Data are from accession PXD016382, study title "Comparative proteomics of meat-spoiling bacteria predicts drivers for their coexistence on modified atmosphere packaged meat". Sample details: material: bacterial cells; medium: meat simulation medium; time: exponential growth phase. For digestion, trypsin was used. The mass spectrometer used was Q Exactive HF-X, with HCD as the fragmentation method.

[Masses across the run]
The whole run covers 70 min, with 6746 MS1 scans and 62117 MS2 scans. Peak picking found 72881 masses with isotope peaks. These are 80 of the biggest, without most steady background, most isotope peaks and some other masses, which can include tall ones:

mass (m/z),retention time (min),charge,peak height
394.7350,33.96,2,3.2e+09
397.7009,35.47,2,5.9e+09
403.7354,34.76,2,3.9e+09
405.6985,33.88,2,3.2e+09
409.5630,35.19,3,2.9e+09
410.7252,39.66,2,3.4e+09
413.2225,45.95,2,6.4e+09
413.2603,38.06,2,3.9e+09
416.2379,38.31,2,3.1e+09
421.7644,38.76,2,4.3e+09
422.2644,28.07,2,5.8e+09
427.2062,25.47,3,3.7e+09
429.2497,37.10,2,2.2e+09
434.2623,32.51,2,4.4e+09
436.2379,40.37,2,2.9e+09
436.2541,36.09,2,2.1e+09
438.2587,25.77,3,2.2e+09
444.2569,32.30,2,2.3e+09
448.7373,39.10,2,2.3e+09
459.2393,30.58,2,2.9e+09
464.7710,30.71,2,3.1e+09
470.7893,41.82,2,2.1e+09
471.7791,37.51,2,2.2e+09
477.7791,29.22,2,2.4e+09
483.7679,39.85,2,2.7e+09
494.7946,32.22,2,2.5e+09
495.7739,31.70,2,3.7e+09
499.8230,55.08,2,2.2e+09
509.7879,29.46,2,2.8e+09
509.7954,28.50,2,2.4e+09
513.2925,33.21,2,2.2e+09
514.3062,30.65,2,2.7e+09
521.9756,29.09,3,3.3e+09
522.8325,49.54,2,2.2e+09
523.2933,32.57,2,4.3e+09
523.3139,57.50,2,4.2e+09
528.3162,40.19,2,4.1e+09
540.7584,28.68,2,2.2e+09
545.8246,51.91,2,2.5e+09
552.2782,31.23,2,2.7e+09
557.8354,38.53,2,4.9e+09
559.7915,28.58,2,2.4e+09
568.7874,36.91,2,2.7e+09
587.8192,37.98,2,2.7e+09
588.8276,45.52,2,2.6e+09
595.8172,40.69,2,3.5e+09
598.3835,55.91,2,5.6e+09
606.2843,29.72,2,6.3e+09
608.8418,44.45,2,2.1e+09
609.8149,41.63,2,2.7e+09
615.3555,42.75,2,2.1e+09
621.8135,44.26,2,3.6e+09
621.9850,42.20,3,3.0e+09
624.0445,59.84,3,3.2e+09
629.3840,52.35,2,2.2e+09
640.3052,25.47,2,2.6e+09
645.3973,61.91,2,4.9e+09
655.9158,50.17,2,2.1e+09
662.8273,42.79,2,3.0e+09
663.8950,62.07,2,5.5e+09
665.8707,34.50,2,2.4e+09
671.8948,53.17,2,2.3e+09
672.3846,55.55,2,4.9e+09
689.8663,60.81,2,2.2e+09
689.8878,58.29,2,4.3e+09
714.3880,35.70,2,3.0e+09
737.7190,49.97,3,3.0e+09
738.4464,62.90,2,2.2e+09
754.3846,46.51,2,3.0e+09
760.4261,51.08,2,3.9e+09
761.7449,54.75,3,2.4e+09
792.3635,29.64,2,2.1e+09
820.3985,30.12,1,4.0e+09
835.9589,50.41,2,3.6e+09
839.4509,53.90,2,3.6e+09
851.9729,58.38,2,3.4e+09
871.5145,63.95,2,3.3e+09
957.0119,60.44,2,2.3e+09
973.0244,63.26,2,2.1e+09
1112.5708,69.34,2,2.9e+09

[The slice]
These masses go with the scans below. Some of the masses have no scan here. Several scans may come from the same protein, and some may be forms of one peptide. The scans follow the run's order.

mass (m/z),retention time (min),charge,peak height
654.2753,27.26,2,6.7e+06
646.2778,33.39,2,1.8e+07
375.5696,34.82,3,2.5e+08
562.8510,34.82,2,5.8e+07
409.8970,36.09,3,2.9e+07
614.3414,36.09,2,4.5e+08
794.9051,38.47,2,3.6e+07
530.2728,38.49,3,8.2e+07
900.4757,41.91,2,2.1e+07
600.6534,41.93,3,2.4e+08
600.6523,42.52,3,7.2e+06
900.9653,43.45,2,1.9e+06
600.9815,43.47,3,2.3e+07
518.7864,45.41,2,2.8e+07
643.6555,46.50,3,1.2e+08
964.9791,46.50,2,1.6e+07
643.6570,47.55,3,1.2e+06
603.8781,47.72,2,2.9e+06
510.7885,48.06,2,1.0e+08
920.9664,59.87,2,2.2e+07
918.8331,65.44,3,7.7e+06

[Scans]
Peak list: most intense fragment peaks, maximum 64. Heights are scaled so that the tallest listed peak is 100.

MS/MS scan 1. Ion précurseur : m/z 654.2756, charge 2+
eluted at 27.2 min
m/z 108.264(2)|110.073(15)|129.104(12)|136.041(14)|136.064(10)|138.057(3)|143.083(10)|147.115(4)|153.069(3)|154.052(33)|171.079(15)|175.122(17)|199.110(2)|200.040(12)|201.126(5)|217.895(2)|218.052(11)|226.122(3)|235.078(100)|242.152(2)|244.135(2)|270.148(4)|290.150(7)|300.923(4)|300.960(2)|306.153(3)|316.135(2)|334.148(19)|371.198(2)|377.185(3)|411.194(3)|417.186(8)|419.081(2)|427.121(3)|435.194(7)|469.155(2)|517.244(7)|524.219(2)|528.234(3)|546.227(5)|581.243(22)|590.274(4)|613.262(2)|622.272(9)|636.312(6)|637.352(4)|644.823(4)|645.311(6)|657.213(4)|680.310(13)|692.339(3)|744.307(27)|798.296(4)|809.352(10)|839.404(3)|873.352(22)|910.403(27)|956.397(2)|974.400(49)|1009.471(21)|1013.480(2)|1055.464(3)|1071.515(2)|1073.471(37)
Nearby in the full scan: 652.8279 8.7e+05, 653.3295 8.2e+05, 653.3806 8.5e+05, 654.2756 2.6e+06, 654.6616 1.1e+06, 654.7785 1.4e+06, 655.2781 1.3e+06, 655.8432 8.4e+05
Identified fragments: b2 235.078 | y8 974.400 | y9 1073.471 | y8-CH4SO 910.403 | y6 744.307 | y5 581.243 | y7 873.352 | y9-CH4SO 1009.471 | b3 334.148 | y1 175.122 | b2-CH4SO 171.079 | y6-CH4SO 680.310 | y7-CH4SO 809.352 | precursor-CH4SO^2 622.272 | b4-H2O 417.186 | y5-CH4SO 517.244 | y2 290.150 | b4 435.194 | int VT 201.126 | b5-H2O 546.227 | b3-CH4SO 270.148 | y3 377.185 | y9-H2O^2 528.234 | a3 306.153 | y9-H2O 1055.464 | y4 524.219 | y8-H2O 956.397 | b3-H2O 316.135 | b4-CH4SO 371.198
Proposed sequence: SM(ox)VTEYGM(ox)SDR (very strong, 99%)

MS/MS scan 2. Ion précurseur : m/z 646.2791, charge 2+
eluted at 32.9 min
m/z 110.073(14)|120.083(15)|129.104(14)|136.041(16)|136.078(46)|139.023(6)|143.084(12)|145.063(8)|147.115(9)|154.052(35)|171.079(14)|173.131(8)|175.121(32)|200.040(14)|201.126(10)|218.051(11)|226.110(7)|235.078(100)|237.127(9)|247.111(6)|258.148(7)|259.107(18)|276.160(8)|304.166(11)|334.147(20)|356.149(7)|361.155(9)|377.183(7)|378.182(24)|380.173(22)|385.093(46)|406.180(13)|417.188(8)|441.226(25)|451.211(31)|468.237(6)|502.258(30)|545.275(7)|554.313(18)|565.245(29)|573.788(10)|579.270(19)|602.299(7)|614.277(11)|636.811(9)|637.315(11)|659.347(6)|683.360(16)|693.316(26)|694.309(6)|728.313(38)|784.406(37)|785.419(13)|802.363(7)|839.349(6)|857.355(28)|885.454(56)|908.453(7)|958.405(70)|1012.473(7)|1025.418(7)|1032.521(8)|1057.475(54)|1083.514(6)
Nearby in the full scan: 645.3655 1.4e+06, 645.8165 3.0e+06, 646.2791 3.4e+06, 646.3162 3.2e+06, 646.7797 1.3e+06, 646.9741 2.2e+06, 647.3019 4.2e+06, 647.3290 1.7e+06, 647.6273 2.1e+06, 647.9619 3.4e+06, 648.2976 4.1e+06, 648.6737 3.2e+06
Relative to scan 1, this peptide measures about 15.99 Da lighter. The peaks in common include scan 1's b2, b3, y1 and y3. Moved by the same mass: that scan's y5 to 565.245, y6 to 728.313, y7 to 857.355, y8 to 958.405, y9 to 1057.475.
Identified fragments: b2 235.078 | y8 958.405 | y9 1057.475 | immonium Y 136.078 | y6 728.313 | y1 175.121 | y5 565.245 | y7 857.355 | b3 334.147 | b2-CH4SO 171.079 | precursor-CH4SO^2 614.277 | b4-H2O 417.188 | y3 377.183 | y6-NH3^2 356.149 | y7-H2O 839.349
Proposed sequence: SM(ox)VTEYGMSDR (very strong, 99%)
Further peaks fit a co-eluting peptide: SGGGFTTEIHER [z=2] - b2 145.063 | b4 259.107 | y2 304.166 | b5 406.180 | y3 441.226 | y4 554.313 | y5 683.360 | y6 784.406 | y7 885.454 | y8 1032.521

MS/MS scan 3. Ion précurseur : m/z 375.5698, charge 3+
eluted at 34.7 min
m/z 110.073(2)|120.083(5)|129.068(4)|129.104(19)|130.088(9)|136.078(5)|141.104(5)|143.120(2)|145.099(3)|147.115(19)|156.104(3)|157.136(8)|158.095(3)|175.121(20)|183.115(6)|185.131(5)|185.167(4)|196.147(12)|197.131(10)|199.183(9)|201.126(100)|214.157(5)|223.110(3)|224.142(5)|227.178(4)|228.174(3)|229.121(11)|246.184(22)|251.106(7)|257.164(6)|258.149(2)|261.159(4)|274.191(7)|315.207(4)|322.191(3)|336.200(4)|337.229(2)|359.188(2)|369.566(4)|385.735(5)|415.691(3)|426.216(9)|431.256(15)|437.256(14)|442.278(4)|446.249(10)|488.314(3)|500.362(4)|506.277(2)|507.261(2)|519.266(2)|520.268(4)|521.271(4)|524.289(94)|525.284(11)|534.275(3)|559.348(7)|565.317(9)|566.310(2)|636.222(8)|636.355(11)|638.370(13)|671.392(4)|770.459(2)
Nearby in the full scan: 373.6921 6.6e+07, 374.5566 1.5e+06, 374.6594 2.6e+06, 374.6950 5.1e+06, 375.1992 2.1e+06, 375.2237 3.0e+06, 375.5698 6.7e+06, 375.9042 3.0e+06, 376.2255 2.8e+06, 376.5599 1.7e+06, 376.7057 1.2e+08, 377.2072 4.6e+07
Identified fragments: y2 246.184 | y1 147.115 | y1-H2O 129.104 | b8-H2O^2 431.256 | y1-NH3 130.088 | a2 214.157 | y7^2 385.735 | b2-H2O 224.142 | y6 671.392 | y6^2 336.200 | y8^2 442.278 | precursor-H2O^3 369.566 | y2-H2O 228.174 | y7 770.459 | b3-H2O 337.229
Proposed sequence: QILVGRPDVK (very strong, 99%)

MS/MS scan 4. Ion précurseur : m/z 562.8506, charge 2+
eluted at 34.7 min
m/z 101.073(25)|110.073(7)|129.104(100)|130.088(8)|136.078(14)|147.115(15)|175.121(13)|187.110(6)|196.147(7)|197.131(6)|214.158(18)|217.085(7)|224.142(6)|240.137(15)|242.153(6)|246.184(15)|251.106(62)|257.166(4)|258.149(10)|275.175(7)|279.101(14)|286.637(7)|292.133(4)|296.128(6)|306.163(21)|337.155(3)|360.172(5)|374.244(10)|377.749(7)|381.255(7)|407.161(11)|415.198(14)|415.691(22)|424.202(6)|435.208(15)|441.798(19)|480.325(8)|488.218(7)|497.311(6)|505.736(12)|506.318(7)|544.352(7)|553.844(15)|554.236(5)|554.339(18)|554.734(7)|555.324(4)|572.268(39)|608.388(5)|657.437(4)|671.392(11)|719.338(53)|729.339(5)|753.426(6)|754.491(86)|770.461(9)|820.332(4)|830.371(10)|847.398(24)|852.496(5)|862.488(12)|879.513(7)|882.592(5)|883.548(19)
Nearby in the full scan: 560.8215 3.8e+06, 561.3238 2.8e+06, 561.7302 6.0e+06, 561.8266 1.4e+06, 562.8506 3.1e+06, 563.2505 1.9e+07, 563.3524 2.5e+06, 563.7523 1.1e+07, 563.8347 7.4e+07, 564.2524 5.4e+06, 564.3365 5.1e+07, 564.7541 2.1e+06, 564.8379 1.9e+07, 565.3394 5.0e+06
Same neutral mass as scan 3, at another charge and at about the same time. Shared peaks include that scan's y1, y2, y6 and y7.
Identified fragments: y1-H2O 129.104 | a1 101.073 | y8 883.548 | precursor-NH3^2 554.339 | a2 214.158 | precursor-H2O^2 553.844 | y1 147.115 | y2 246.184 | b8-NH3 862.488 | y6 671.392 | y7 770.461 | y1-NH3 130.088 | b8 879.513 | b2 242.153 | b2-H2O 224.142
Proposed sequence: QILVGRPDVK (very strong, 98%)
Further peaks fit a co-eluting peptide: DYQFHEMR [z=2] - y1 175.121 | b2 279.101 | y2 306.163 | b3 407.161 | y3 435.208 | y4 572.268 | y5 719.338 | b6 820.332 | y6 847.398

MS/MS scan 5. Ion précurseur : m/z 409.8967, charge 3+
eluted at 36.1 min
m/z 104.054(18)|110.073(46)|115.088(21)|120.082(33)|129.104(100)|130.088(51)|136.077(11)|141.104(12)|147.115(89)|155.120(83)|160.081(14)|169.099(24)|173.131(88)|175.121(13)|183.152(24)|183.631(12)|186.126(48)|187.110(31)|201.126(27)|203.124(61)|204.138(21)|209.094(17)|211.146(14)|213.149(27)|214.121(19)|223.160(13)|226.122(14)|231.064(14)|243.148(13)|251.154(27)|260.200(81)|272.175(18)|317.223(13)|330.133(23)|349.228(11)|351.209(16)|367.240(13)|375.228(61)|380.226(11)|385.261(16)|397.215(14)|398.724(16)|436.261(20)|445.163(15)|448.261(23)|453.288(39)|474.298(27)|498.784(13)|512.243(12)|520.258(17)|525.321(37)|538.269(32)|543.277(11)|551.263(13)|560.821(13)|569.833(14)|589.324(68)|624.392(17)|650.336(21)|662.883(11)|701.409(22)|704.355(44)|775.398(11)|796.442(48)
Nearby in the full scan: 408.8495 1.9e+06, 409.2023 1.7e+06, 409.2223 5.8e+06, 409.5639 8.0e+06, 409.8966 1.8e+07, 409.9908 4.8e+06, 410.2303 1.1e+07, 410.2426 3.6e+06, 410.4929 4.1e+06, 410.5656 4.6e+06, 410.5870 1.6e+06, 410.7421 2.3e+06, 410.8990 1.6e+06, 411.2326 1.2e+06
Identified fragments: y1-H2O 129.104 | y1 147.115 | y2 260.200 | y5 589.324 | y3 375.228 | y1-NH3 130.088 | y6 704.355 | b4 453.288 | y4 474.298 | int DDV 330.133 | b4-NH3 436.261 | int DDVD 445.163 | int PLAD 397.215 | b2-NH3 226.122 | b2 243.148 | int PLADD 512.243 | y7 775.398
Proposed sequence: NKPLADDVDLK (very strong, 99%)

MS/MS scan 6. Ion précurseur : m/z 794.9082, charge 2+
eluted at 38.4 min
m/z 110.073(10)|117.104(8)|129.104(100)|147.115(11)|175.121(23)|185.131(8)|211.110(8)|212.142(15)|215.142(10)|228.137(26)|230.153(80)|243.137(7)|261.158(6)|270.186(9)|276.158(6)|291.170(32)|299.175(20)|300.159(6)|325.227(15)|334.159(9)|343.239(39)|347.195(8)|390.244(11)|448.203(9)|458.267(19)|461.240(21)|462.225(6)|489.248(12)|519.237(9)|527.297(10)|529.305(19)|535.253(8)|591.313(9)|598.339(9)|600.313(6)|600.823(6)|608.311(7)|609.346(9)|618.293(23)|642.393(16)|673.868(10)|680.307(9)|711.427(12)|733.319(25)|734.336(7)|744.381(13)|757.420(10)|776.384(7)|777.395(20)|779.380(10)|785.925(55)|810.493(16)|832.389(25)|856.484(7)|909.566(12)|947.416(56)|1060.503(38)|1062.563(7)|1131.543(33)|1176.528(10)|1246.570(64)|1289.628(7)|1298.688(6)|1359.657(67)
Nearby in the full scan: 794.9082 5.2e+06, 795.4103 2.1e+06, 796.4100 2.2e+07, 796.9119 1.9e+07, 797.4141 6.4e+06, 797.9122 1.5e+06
Identified fragments: b2 230.153 | y12 1359.657 | y11 1246.570 | y8 947.416 | b3 343.239 | y9 1060.503 | y10 1131.543 | y7 832.389 | y6 733.319 | y1 175.121 | y5 618.293 | b4 458.267 | b5 529.305 | b6 642.393 | b3-H2O 325.227 | b2-H2O 212.142 | y13^2 744.381 | y4 489.248 | b7 757.420 | int AL 185.131 | b8 856.484 | int IDA 300.159
Proposed sequence: TKIDALDVDEAQDR (very strong, 99%)

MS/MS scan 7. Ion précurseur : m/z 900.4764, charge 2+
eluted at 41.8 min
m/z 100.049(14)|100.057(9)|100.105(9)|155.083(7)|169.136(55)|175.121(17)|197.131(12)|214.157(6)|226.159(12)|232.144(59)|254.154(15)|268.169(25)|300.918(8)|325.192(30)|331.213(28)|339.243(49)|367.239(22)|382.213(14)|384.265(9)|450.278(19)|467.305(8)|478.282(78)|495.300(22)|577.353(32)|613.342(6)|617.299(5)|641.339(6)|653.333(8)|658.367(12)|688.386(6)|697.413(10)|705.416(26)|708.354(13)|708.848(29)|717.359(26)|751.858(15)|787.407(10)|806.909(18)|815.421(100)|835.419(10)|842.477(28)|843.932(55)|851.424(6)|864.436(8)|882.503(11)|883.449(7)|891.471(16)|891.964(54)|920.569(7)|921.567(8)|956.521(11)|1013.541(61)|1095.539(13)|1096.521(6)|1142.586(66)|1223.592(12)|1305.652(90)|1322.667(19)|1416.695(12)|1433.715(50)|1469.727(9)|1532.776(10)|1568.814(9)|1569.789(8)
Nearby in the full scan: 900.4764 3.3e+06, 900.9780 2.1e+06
Identified fragments: y14^2 815.421 | y11 1305.652 | y4 478.282 | y10 1142.586 | y9 1013.541 | y2 232.144 | y15^2 843.932 | int PV-CO 169.136 | precursor-NH3^2 891.964 | y12 1433.715 | a4 339.243 | y5 577.353 | int PVQ 325.192 | y12-NH3^2 708.848 | y7 842.477 | y3 331.213 | y12^2 717.359 | y6 705.416 | b3 268.169 | b4 367.239 | b5 495.300 | b12 1322.667 | y14-NH3^2 806.909 | y1 175.121 | precursor-H2O^2 891.471 | int GPV 254.154 | int GPVQ 382.213 | y12-H2O^2 708.354 | b10 1095.539 | int PV 197.131 | y12-NH3 1416.695 | b11 1223.592 | b6 658.367 | y8 956.521 | y15-NH3^2 835.419 | y13 1532.776 | b7 787.407 | b13 1469.727 | b14 1568.814 | y11^2 653.333 | a5 467.305 | int GP 155.083 | y6-NH3 688.386 | b6-NH3 641.339 | int PVQYE 617.299
Proposed sequence: LGPVQYEGNHQVFVGR (very strong, 99%)

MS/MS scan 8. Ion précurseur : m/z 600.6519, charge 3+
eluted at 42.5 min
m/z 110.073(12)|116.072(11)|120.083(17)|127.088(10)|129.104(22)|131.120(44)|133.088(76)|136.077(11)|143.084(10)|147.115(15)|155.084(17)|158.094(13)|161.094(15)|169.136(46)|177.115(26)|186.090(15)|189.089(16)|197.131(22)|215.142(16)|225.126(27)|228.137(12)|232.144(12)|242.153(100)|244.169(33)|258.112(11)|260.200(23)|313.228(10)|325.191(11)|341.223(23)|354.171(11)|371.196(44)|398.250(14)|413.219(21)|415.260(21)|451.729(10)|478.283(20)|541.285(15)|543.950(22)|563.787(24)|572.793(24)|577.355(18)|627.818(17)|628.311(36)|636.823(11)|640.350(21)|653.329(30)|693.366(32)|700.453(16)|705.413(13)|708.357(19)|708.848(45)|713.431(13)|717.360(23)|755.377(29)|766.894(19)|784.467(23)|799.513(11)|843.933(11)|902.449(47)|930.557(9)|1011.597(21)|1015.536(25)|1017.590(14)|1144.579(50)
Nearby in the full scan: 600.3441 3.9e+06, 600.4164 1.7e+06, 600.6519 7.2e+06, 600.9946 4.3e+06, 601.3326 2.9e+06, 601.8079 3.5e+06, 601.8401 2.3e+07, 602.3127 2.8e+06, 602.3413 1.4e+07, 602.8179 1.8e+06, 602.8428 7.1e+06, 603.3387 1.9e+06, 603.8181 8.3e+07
Same neutral mass as scan 7, in a different charge state. Shared peaks include scan 7's y2, y4, y5, y6, y11^2, y12^2 and y15^2.
Identified fragments: y12-NH3^2 708.848 | y11^2 653.329 | y12^2 717.360 | y14^3 543.950 | b6-H2O 640.350 | y4 478.283 | y13^2 766.894 | y12-H2O^2 708.357 | y5 577.355 | immonium F 120.083 | y6 705.413 | y1-NH3 158.094 | immonium H 110.073 | y2 232.144 | immonium Y 136.077 | int PVQ 325.191 | y15^2 843.933
Proposed sequence: LGPVQYEGNHQVFVGR (very strong, 99%)

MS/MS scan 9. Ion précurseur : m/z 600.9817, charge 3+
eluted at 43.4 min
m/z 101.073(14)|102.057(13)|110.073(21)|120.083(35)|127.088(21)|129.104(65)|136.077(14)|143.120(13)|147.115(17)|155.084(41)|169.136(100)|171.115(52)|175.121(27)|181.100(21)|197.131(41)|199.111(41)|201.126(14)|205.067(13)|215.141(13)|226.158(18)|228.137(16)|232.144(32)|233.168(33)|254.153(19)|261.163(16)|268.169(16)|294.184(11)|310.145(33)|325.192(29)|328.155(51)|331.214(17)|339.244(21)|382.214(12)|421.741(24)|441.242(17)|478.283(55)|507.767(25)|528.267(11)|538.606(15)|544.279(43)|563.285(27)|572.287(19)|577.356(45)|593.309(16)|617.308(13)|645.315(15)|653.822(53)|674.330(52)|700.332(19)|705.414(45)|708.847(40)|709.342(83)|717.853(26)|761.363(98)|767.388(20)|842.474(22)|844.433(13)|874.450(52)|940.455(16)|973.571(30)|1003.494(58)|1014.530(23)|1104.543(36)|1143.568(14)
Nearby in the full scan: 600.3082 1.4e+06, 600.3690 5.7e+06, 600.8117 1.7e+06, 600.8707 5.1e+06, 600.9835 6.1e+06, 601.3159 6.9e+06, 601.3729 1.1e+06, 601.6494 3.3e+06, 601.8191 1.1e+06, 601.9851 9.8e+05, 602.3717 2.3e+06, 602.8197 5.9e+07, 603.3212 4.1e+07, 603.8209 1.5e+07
Against scan 7, the neutral mass is about 0.99 Da heavier. Recurring here: that scan's b3, y1, y2, y3, y4, y5, y6 and y7. Moved by the same mass, divided by the ion's charge: that scan's y9 to 1014.530, y10 to 1143.568, y11^2 to 653.822, y12^2 to 717.853.
Identified fragments: int PV-CO 169.136 | y12-NH3^2 709.342 | y4 478.283 | y11^2 653.822 | b2 171.115 | y6 705.414 | y5 577.356 | y14^3 544.279 | int GP 155.084 | int PV 197.131 | y12-H2O^2 708.847 | immonium F 120.083 | y2 232.144 | int PVQ 325.192 | y10-H2O^2 563.285 | y1 175.121 | y12^2 717.853 | y9^2 507.767 | y7^2 421.741 | y9 1014.530 | y7 842.474 | int GP-CO 127.088 | immonium H 110.073 | y13^2 767.388 | int GPV 254.153 | y10^2 572.287 | y3 331.214 | b3 268.169 | int VQ 228.137 | immonium Q 101.073 | y10 1143.568 | immonium Y 136.077 | immonium E 102.057 | a2 143.120 | b8 844.433 | int GPVQ 382.214
Proposed sequence: LGPVQYEGN(deam)HQVFVGR (strong, 95%)

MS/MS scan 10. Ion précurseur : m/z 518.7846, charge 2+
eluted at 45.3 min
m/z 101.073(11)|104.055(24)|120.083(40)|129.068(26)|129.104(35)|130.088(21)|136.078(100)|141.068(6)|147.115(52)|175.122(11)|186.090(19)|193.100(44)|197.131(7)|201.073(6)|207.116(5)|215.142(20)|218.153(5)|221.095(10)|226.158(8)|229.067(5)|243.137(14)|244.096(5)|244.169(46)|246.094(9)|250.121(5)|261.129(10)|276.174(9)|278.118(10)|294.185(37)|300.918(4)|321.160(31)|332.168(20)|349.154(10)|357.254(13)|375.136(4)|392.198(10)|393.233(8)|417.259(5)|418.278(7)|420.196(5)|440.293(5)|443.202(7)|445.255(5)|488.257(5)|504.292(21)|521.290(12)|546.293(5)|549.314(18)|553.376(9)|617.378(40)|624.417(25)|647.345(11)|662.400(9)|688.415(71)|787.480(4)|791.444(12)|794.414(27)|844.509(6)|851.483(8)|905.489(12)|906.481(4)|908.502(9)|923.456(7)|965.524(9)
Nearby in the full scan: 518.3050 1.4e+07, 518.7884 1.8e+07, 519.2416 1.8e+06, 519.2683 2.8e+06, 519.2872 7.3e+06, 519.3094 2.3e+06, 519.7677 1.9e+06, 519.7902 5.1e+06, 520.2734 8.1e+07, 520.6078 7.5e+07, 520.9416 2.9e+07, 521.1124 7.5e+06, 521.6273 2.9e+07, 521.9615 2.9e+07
Identified fragments: immonium Y 136.078 | y6 688.415 | y1 147.115 | y2 244.169 | int GY-CO 193.100 | y5 617.378 | y1-H2O 129.104 | a4 321.160 | b2 129.068 | y6-CH4SO 624.417 | immonium M 104.055 | y4 504.292 | y1-NH3 130.088 | int AIM(ox) 332.168 | b3 186.090 | y3 357.254 | a2 101.073 | int GY 221.095 | int IM(ox) 261.129 | b4 349.154 | int GGY 278.118 | a5 392.198 | y9 965.524 | y8 908.502 | y5-CH4SO 553.376 | y2-H2O 226.158 | y7 851.483 | y8-CH4SO 844.509 | y4-CH4SO 440.293 | b5 420.196 | int AIM(ox)L 445.255 | y7-CH4SO 787.480
Proposed sequence: AGGYAIM(ox)LPK (very strong, 99%)
Further peaks fit a co-eluting peptide: MNEIMSLAK [z=2] - y2 218.153 | b2 246.094 | b3 375.136 | y5 549.314 | y6 662.400 | y7 791.444 | y8 905.489

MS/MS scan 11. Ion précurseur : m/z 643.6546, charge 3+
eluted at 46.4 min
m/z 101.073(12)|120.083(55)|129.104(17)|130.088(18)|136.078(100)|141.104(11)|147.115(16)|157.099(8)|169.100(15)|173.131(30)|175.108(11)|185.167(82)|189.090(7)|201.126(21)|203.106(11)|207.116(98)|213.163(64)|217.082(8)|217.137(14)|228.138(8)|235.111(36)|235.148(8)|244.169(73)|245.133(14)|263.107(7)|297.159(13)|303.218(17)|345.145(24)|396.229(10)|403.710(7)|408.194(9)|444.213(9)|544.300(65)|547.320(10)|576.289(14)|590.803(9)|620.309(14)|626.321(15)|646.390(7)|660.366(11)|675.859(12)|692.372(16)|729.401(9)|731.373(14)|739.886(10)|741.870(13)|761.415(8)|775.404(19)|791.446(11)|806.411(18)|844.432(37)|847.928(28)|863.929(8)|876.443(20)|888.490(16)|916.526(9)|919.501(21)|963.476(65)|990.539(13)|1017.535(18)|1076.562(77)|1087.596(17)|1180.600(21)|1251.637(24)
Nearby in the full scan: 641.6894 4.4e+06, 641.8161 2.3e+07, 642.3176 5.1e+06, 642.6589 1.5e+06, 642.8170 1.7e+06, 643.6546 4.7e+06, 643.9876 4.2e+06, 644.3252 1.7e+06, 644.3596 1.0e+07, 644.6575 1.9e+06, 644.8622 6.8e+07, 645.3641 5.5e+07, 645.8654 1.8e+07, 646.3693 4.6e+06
Identified fragments: immonium Y 136.078 | a2 207.116 | b2 235.111 | y14^2 847.928 | int SEQ 345.145 | y10 1251.637 | y9 1180.600 | y6 775.404 | y8 1017.535 | y1-NH3 130.088 | y1-H2O 129.104 | y2 303.218 | y1 147.115 | y7 888.490 | y10^2 626.321 | y12-NH3^2 731.373 | immonium Q 101.073 | y11^2 675.859 | y12^2 739.886 | y9^2 590.803 | int SEQV 444.213
Proposed sequence: AYSEQVAYEIDEEVRK (very strong, 99%)

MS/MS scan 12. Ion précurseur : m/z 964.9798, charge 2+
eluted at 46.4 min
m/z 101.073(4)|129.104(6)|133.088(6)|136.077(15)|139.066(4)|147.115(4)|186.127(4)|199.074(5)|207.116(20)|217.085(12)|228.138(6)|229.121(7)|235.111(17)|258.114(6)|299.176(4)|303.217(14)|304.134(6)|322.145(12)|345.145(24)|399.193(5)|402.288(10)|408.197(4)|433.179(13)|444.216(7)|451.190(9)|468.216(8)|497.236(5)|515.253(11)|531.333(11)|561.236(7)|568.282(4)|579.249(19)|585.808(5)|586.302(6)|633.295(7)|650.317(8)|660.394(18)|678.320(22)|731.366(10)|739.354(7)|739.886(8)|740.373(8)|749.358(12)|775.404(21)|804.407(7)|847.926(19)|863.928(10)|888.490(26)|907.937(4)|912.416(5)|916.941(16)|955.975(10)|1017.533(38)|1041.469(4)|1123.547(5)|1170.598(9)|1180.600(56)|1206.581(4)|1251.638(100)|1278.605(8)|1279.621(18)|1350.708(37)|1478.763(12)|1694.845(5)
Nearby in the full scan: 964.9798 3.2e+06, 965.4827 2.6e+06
Same neutral mass as scan 11, at another charge and at about the same time. Shared peaks include scan 11's y2, y6, y7, y8, y9, y10, y12^2 and y14^2.
Identified fragments: y10 1251.638 | y9 1180.600 | y8 1017.533 | y11 1350.708 | y7 888.490 | int SEQ 345.145 | b6 678.320 | y6 775.404 | a2 207.116 | y14^2 847.926 | b5 579.249 | b2 235.111 | immonium Y 136.077 | y2 303.217 | b4-H2O 433.179 | b3 322.145 | y12 1478.763 | int SE 217.085 | b7 749.358 | y4 531.333 | precursor-H2O^2 955.975 | y3 402.288 | b4 451.190 | y12^2 739.886 | y13^2 804.407 | int ID 229.121 | int SEQV 444.216 | b5-H2O 561.236 | int QV 228.138 | b3-H2O 304.134 | y1-H2O 129.104 | int EQ 258.114 | b8 912.416 | y14 1694.845 | int SE-H2O 199.074 | int QVA 299.176 | immonium Q 101.073 | y1 147.115 | b9 1041.469
Proposed sequence: AYSEQVAYEIDEEVRK (very strong, 99%)

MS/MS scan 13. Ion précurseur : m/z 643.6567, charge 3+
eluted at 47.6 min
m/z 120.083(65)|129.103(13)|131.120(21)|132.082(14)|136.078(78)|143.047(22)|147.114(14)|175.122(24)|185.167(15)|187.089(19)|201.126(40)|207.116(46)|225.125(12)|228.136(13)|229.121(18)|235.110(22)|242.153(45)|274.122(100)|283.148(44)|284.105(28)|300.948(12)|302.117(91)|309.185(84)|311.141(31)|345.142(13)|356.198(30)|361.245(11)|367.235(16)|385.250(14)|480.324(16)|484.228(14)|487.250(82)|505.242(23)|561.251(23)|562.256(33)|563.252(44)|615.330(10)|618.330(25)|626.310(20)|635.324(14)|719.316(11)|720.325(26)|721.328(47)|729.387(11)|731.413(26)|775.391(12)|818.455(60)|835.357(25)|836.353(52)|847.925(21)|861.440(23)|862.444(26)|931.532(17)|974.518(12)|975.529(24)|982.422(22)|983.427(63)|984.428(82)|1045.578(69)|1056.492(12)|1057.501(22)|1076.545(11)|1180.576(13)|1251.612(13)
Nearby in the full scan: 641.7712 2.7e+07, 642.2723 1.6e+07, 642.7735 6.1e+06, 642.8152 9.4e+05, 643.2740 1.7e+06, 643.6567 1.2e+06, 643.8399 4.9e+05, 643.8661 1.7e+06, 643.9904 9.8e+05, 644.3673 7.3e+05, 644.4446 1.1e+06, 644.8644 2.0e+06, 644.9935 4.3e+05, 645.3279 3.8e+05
Same neutral mass as scan 12, at another charge. Shared peaks include scan 12's b2, y1, y6, y9, y10 and y14^2.
Identified fragments: immonium Y 136.078 | a2 207.116 | b2 235.110 | y14^2 847.925 | y10^2 626.310 | y3-NH3 385.250 | y1 147.114 | y9 1180.576 | y1-H2O 129.103 | y10 1251.612 | y6 775.391
Proposed sequence: AYSEQVAYEIDEEVRK (strong, 90%)

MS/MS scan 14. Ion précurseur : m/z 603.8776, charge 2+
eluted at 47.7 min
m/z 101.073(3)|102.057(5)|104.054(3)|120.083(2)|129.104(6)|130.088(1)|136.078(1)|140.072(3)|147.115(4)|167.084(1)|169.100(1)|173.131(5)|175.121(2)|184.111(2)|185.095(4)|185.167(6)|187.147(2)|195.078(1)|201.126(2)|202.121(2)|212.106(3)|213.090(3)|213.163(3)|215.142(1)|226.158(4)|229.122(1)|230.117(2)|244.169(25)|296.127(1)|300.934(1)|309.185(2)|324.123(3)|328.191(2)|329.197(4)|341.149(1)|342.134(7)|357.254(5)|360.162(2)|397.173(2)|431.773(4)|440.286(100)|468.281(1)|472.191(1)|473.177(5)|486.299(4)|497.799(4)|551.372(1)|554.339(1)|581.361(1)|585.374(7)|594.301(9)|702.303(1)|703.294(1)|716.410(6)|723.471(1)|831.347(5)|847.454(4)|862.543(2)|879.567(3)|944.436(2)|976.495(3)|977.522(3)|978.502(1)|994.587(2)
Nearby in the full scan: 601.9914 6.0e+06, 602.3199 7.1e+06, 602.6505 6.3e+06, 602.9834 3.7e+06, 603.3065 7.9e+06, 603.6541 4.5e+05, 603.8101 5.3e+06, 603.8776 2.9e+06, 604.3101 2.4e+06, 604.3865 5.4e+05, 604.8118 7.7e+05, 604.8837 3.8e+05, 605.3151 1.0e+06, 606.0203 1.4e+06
Identified fragments: y8^2 440.286 | a2 185.167 | int DP-CO 185.095 | y8-NH3^2 431.773 | y9^2 497.799 | y3 329.197 | int DP 213.090 | y8 879.567 | b2 213.163 | b3 328.191 | y1 175.121 | int LD-CO 201.126 | y9 994.587 | y8-NH3 862.543 | int LD 229.122 | y10^2 554.339 | int PA 169.100 | int PALLR 551.372 | y5-NH3 581.361
Proposed sequence: VLDPALLRPGR (very strong, 98%)

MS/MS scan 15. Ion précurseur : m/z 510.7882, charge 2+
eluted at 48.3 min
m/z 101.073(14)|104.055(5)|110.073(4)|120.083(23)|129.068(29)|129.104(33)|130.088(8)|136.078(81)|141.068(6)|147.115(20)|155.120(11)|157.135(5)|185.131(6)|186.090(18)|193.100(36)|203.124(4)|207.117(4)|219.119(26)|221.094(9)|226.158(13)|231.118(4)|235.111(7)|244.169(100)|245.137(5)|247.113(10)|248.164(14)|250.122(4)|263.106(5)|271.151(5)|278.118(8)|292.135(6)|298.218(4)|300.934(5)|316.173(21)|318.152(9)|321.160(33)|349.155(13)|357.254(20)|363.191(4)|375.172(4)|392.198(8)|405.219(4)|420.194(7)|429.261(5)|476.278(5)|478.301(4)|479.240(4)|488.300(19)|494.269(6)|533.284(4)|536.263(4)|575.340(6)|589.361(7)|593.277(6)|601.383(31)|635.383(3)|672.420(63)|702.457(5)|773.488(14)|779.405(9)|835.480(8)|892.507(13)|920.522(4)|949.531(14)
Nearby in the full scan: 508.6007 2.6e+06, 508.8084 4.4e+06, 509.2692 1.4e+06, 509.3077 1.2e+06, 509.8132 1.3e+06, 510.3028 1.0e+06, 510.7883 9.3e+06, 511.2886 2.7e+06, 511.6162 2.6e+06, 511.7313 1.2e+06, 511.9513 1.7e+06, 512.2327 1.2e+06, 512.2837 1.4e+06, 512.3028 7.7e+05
Compared with scan 10, the neutral mass is about 15.99 Da lighter. Recurring here: scan 10's b2, b3, b4, b5, y1, y2 and y3. Moved by the same mass: that scan's y4 to 488.300, y5 to 601.383, y6 to 672.420, y7 to 835.480, y8 to 892.507.
Identified fragments: y2 244.169 | immonium Y 136.078 | y6 672.420 | int GY-CO 193.100 | y1-H2O 129.104 | a4 321.160 | y5 601.383 | b2 129.068 | int AIM 316.173 | y3 357.254 | y1 147.115 | y4 488.300 | b3 186.090 | y9 949.531 | a2 101.073 | y8 892.507 | b4 349.155 | y2-H2O 226.158 | int GY 221.094 | int GGY 278.118 | y1-NH3 130.088 | a5 392.198 | y7 835.480 | int YA 235.111 | b5 420.194 | int GYA 292.135 | int AI 185.131 | int AI-CO 157.135 | int IM 245.137 | int AIML 429.261 | immonium M 104.055 | int YA-CO 207.117 | b6 533.284 | int GYAI 405.219 | int YAIM 479.240
Proposed sequence: AGGYAIMLPK (very strong, 99%)

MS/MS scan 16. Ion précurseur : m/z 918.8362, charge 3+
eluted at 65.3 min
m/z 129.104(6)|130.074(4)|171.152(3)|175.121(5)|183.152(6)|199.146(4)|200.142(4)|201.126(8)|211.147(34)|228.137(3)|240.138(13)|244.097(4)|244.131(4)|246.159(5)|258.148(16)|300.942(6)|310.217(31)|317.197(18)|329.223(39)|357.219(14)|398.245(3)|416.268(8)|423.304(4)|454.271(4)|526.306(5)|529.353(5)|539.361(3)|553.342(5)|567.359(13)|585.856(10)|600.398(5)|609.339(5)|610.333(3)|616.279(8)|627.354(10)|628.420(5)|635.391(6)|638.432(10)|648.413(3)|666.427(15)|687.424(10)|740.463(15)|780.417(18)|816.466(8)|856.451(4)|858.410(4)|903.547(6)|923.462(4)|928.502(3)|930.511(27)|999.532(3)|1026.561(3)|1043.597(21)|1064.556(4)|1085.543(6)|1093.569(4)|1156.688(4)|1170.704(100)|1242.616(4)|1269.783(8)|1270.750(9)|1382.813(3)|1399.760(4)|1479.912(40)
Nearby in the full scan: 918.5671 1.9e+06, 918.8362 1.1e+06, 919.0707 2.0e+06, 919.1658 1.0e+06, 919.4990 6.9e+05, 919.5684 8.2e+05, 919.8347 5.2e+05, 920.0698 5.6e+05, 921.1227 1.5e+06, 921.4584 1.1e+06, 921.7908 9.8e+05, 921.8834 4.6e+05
Identified fragments: y9 930.511 | y10 1043.597 | y3 317.197 | b6 627.354 | y7 687.424 | y4 416.268 | y8 816.466 | b5 526.306 | y1 175.121 | b6-H2O 609.339 | y5 529.353 | y2 246.159 | b2 199.146 | int GAD 244.097 | y11 1156.688 | y13 1399.760 | b13 1242.616 | b6-NH3 610.333 | b9 928.502 | b4 398.245 | b10 999.532 | y10-NH3 1026.561 | a2 171.152
Proposed sequence: VVAQQTPGFAGADLENLLNESALVAAR (very strong, 99%)
Further peaks fit a co-eluting peptide: LSGVPLVPAVFQGPLTIK [z=2] - b2 201.126 | b3 258.148 | b4 357.219 | b5 454.271 | b6 567.359 | b7 666.427 | y8 903.547 | y11 1170.704 | y14 1479.912

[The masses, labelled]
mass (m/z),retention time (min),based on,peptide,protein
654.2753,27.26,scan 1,SM(ox)VTEYGM(ox)SDR,ftsH
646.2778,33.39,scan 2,SM(ox)VTEYGMSDR,ftsH
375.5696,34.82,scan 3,QILVGRPDVK,ftsH
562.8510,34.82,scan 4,QILVGRPDVK,ftsH
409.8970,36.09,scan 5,NKPLADDVDLK,ftsH
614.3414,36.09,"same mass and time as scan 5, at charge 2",NKPLADDVDLK,ftsH
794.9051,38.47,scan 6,TKIDALDVDEAQDR,ftsH
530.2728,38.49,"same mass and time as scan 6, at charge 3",TKIDALDVDEAQDR,ftsH
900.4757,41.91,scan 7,LGPVQYEGNHQVFVGR,ftsH
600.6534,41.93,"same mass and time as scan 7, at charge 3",LGPVQYEGNHQVFVGR,ftsH
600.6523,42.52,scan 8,LGPVQYEGNHQVFVGR,ftsH
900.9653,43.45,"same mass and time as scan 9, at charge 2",LGPVQYEGN(deam)HQVFVGR,ftsH
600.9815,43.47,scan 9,LGPVQYEGN(deam)HQVFVGR,ftsH
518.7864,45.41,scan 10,AGGYAIM(ox)LPK,ftsH
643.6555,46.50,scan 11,AYSEQVAYEIDEEVRK,ftsH
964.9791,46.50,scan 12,AYSEQVAYEIDEEVRK,ftsH
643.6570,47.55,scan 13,AYSEQVAYEIDEEVRK,ftsH
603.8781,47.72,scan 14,VLDPALLRPGR,ftsH
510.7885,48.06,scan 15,AGGYAIMLPK,ftsH
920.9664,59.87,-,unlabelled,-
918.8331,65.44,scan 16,VVAQQTPGFAGADLENLLNESALVAAR,ftsH

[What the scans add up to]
- Scans 1, 2, 3, 4, 5, 6, 7, 8, 9, 10, 11, 12, 13, 14, 15 and 16: 9 peptides of ATP-dependent zinc metalloprotease FtsH (ftsH, A0A4R9CGJ7). These scans cover residues 339-349, 353-362, 374-411, 415-428, 479-488, 537-563 and 570-585 of its 724 residues.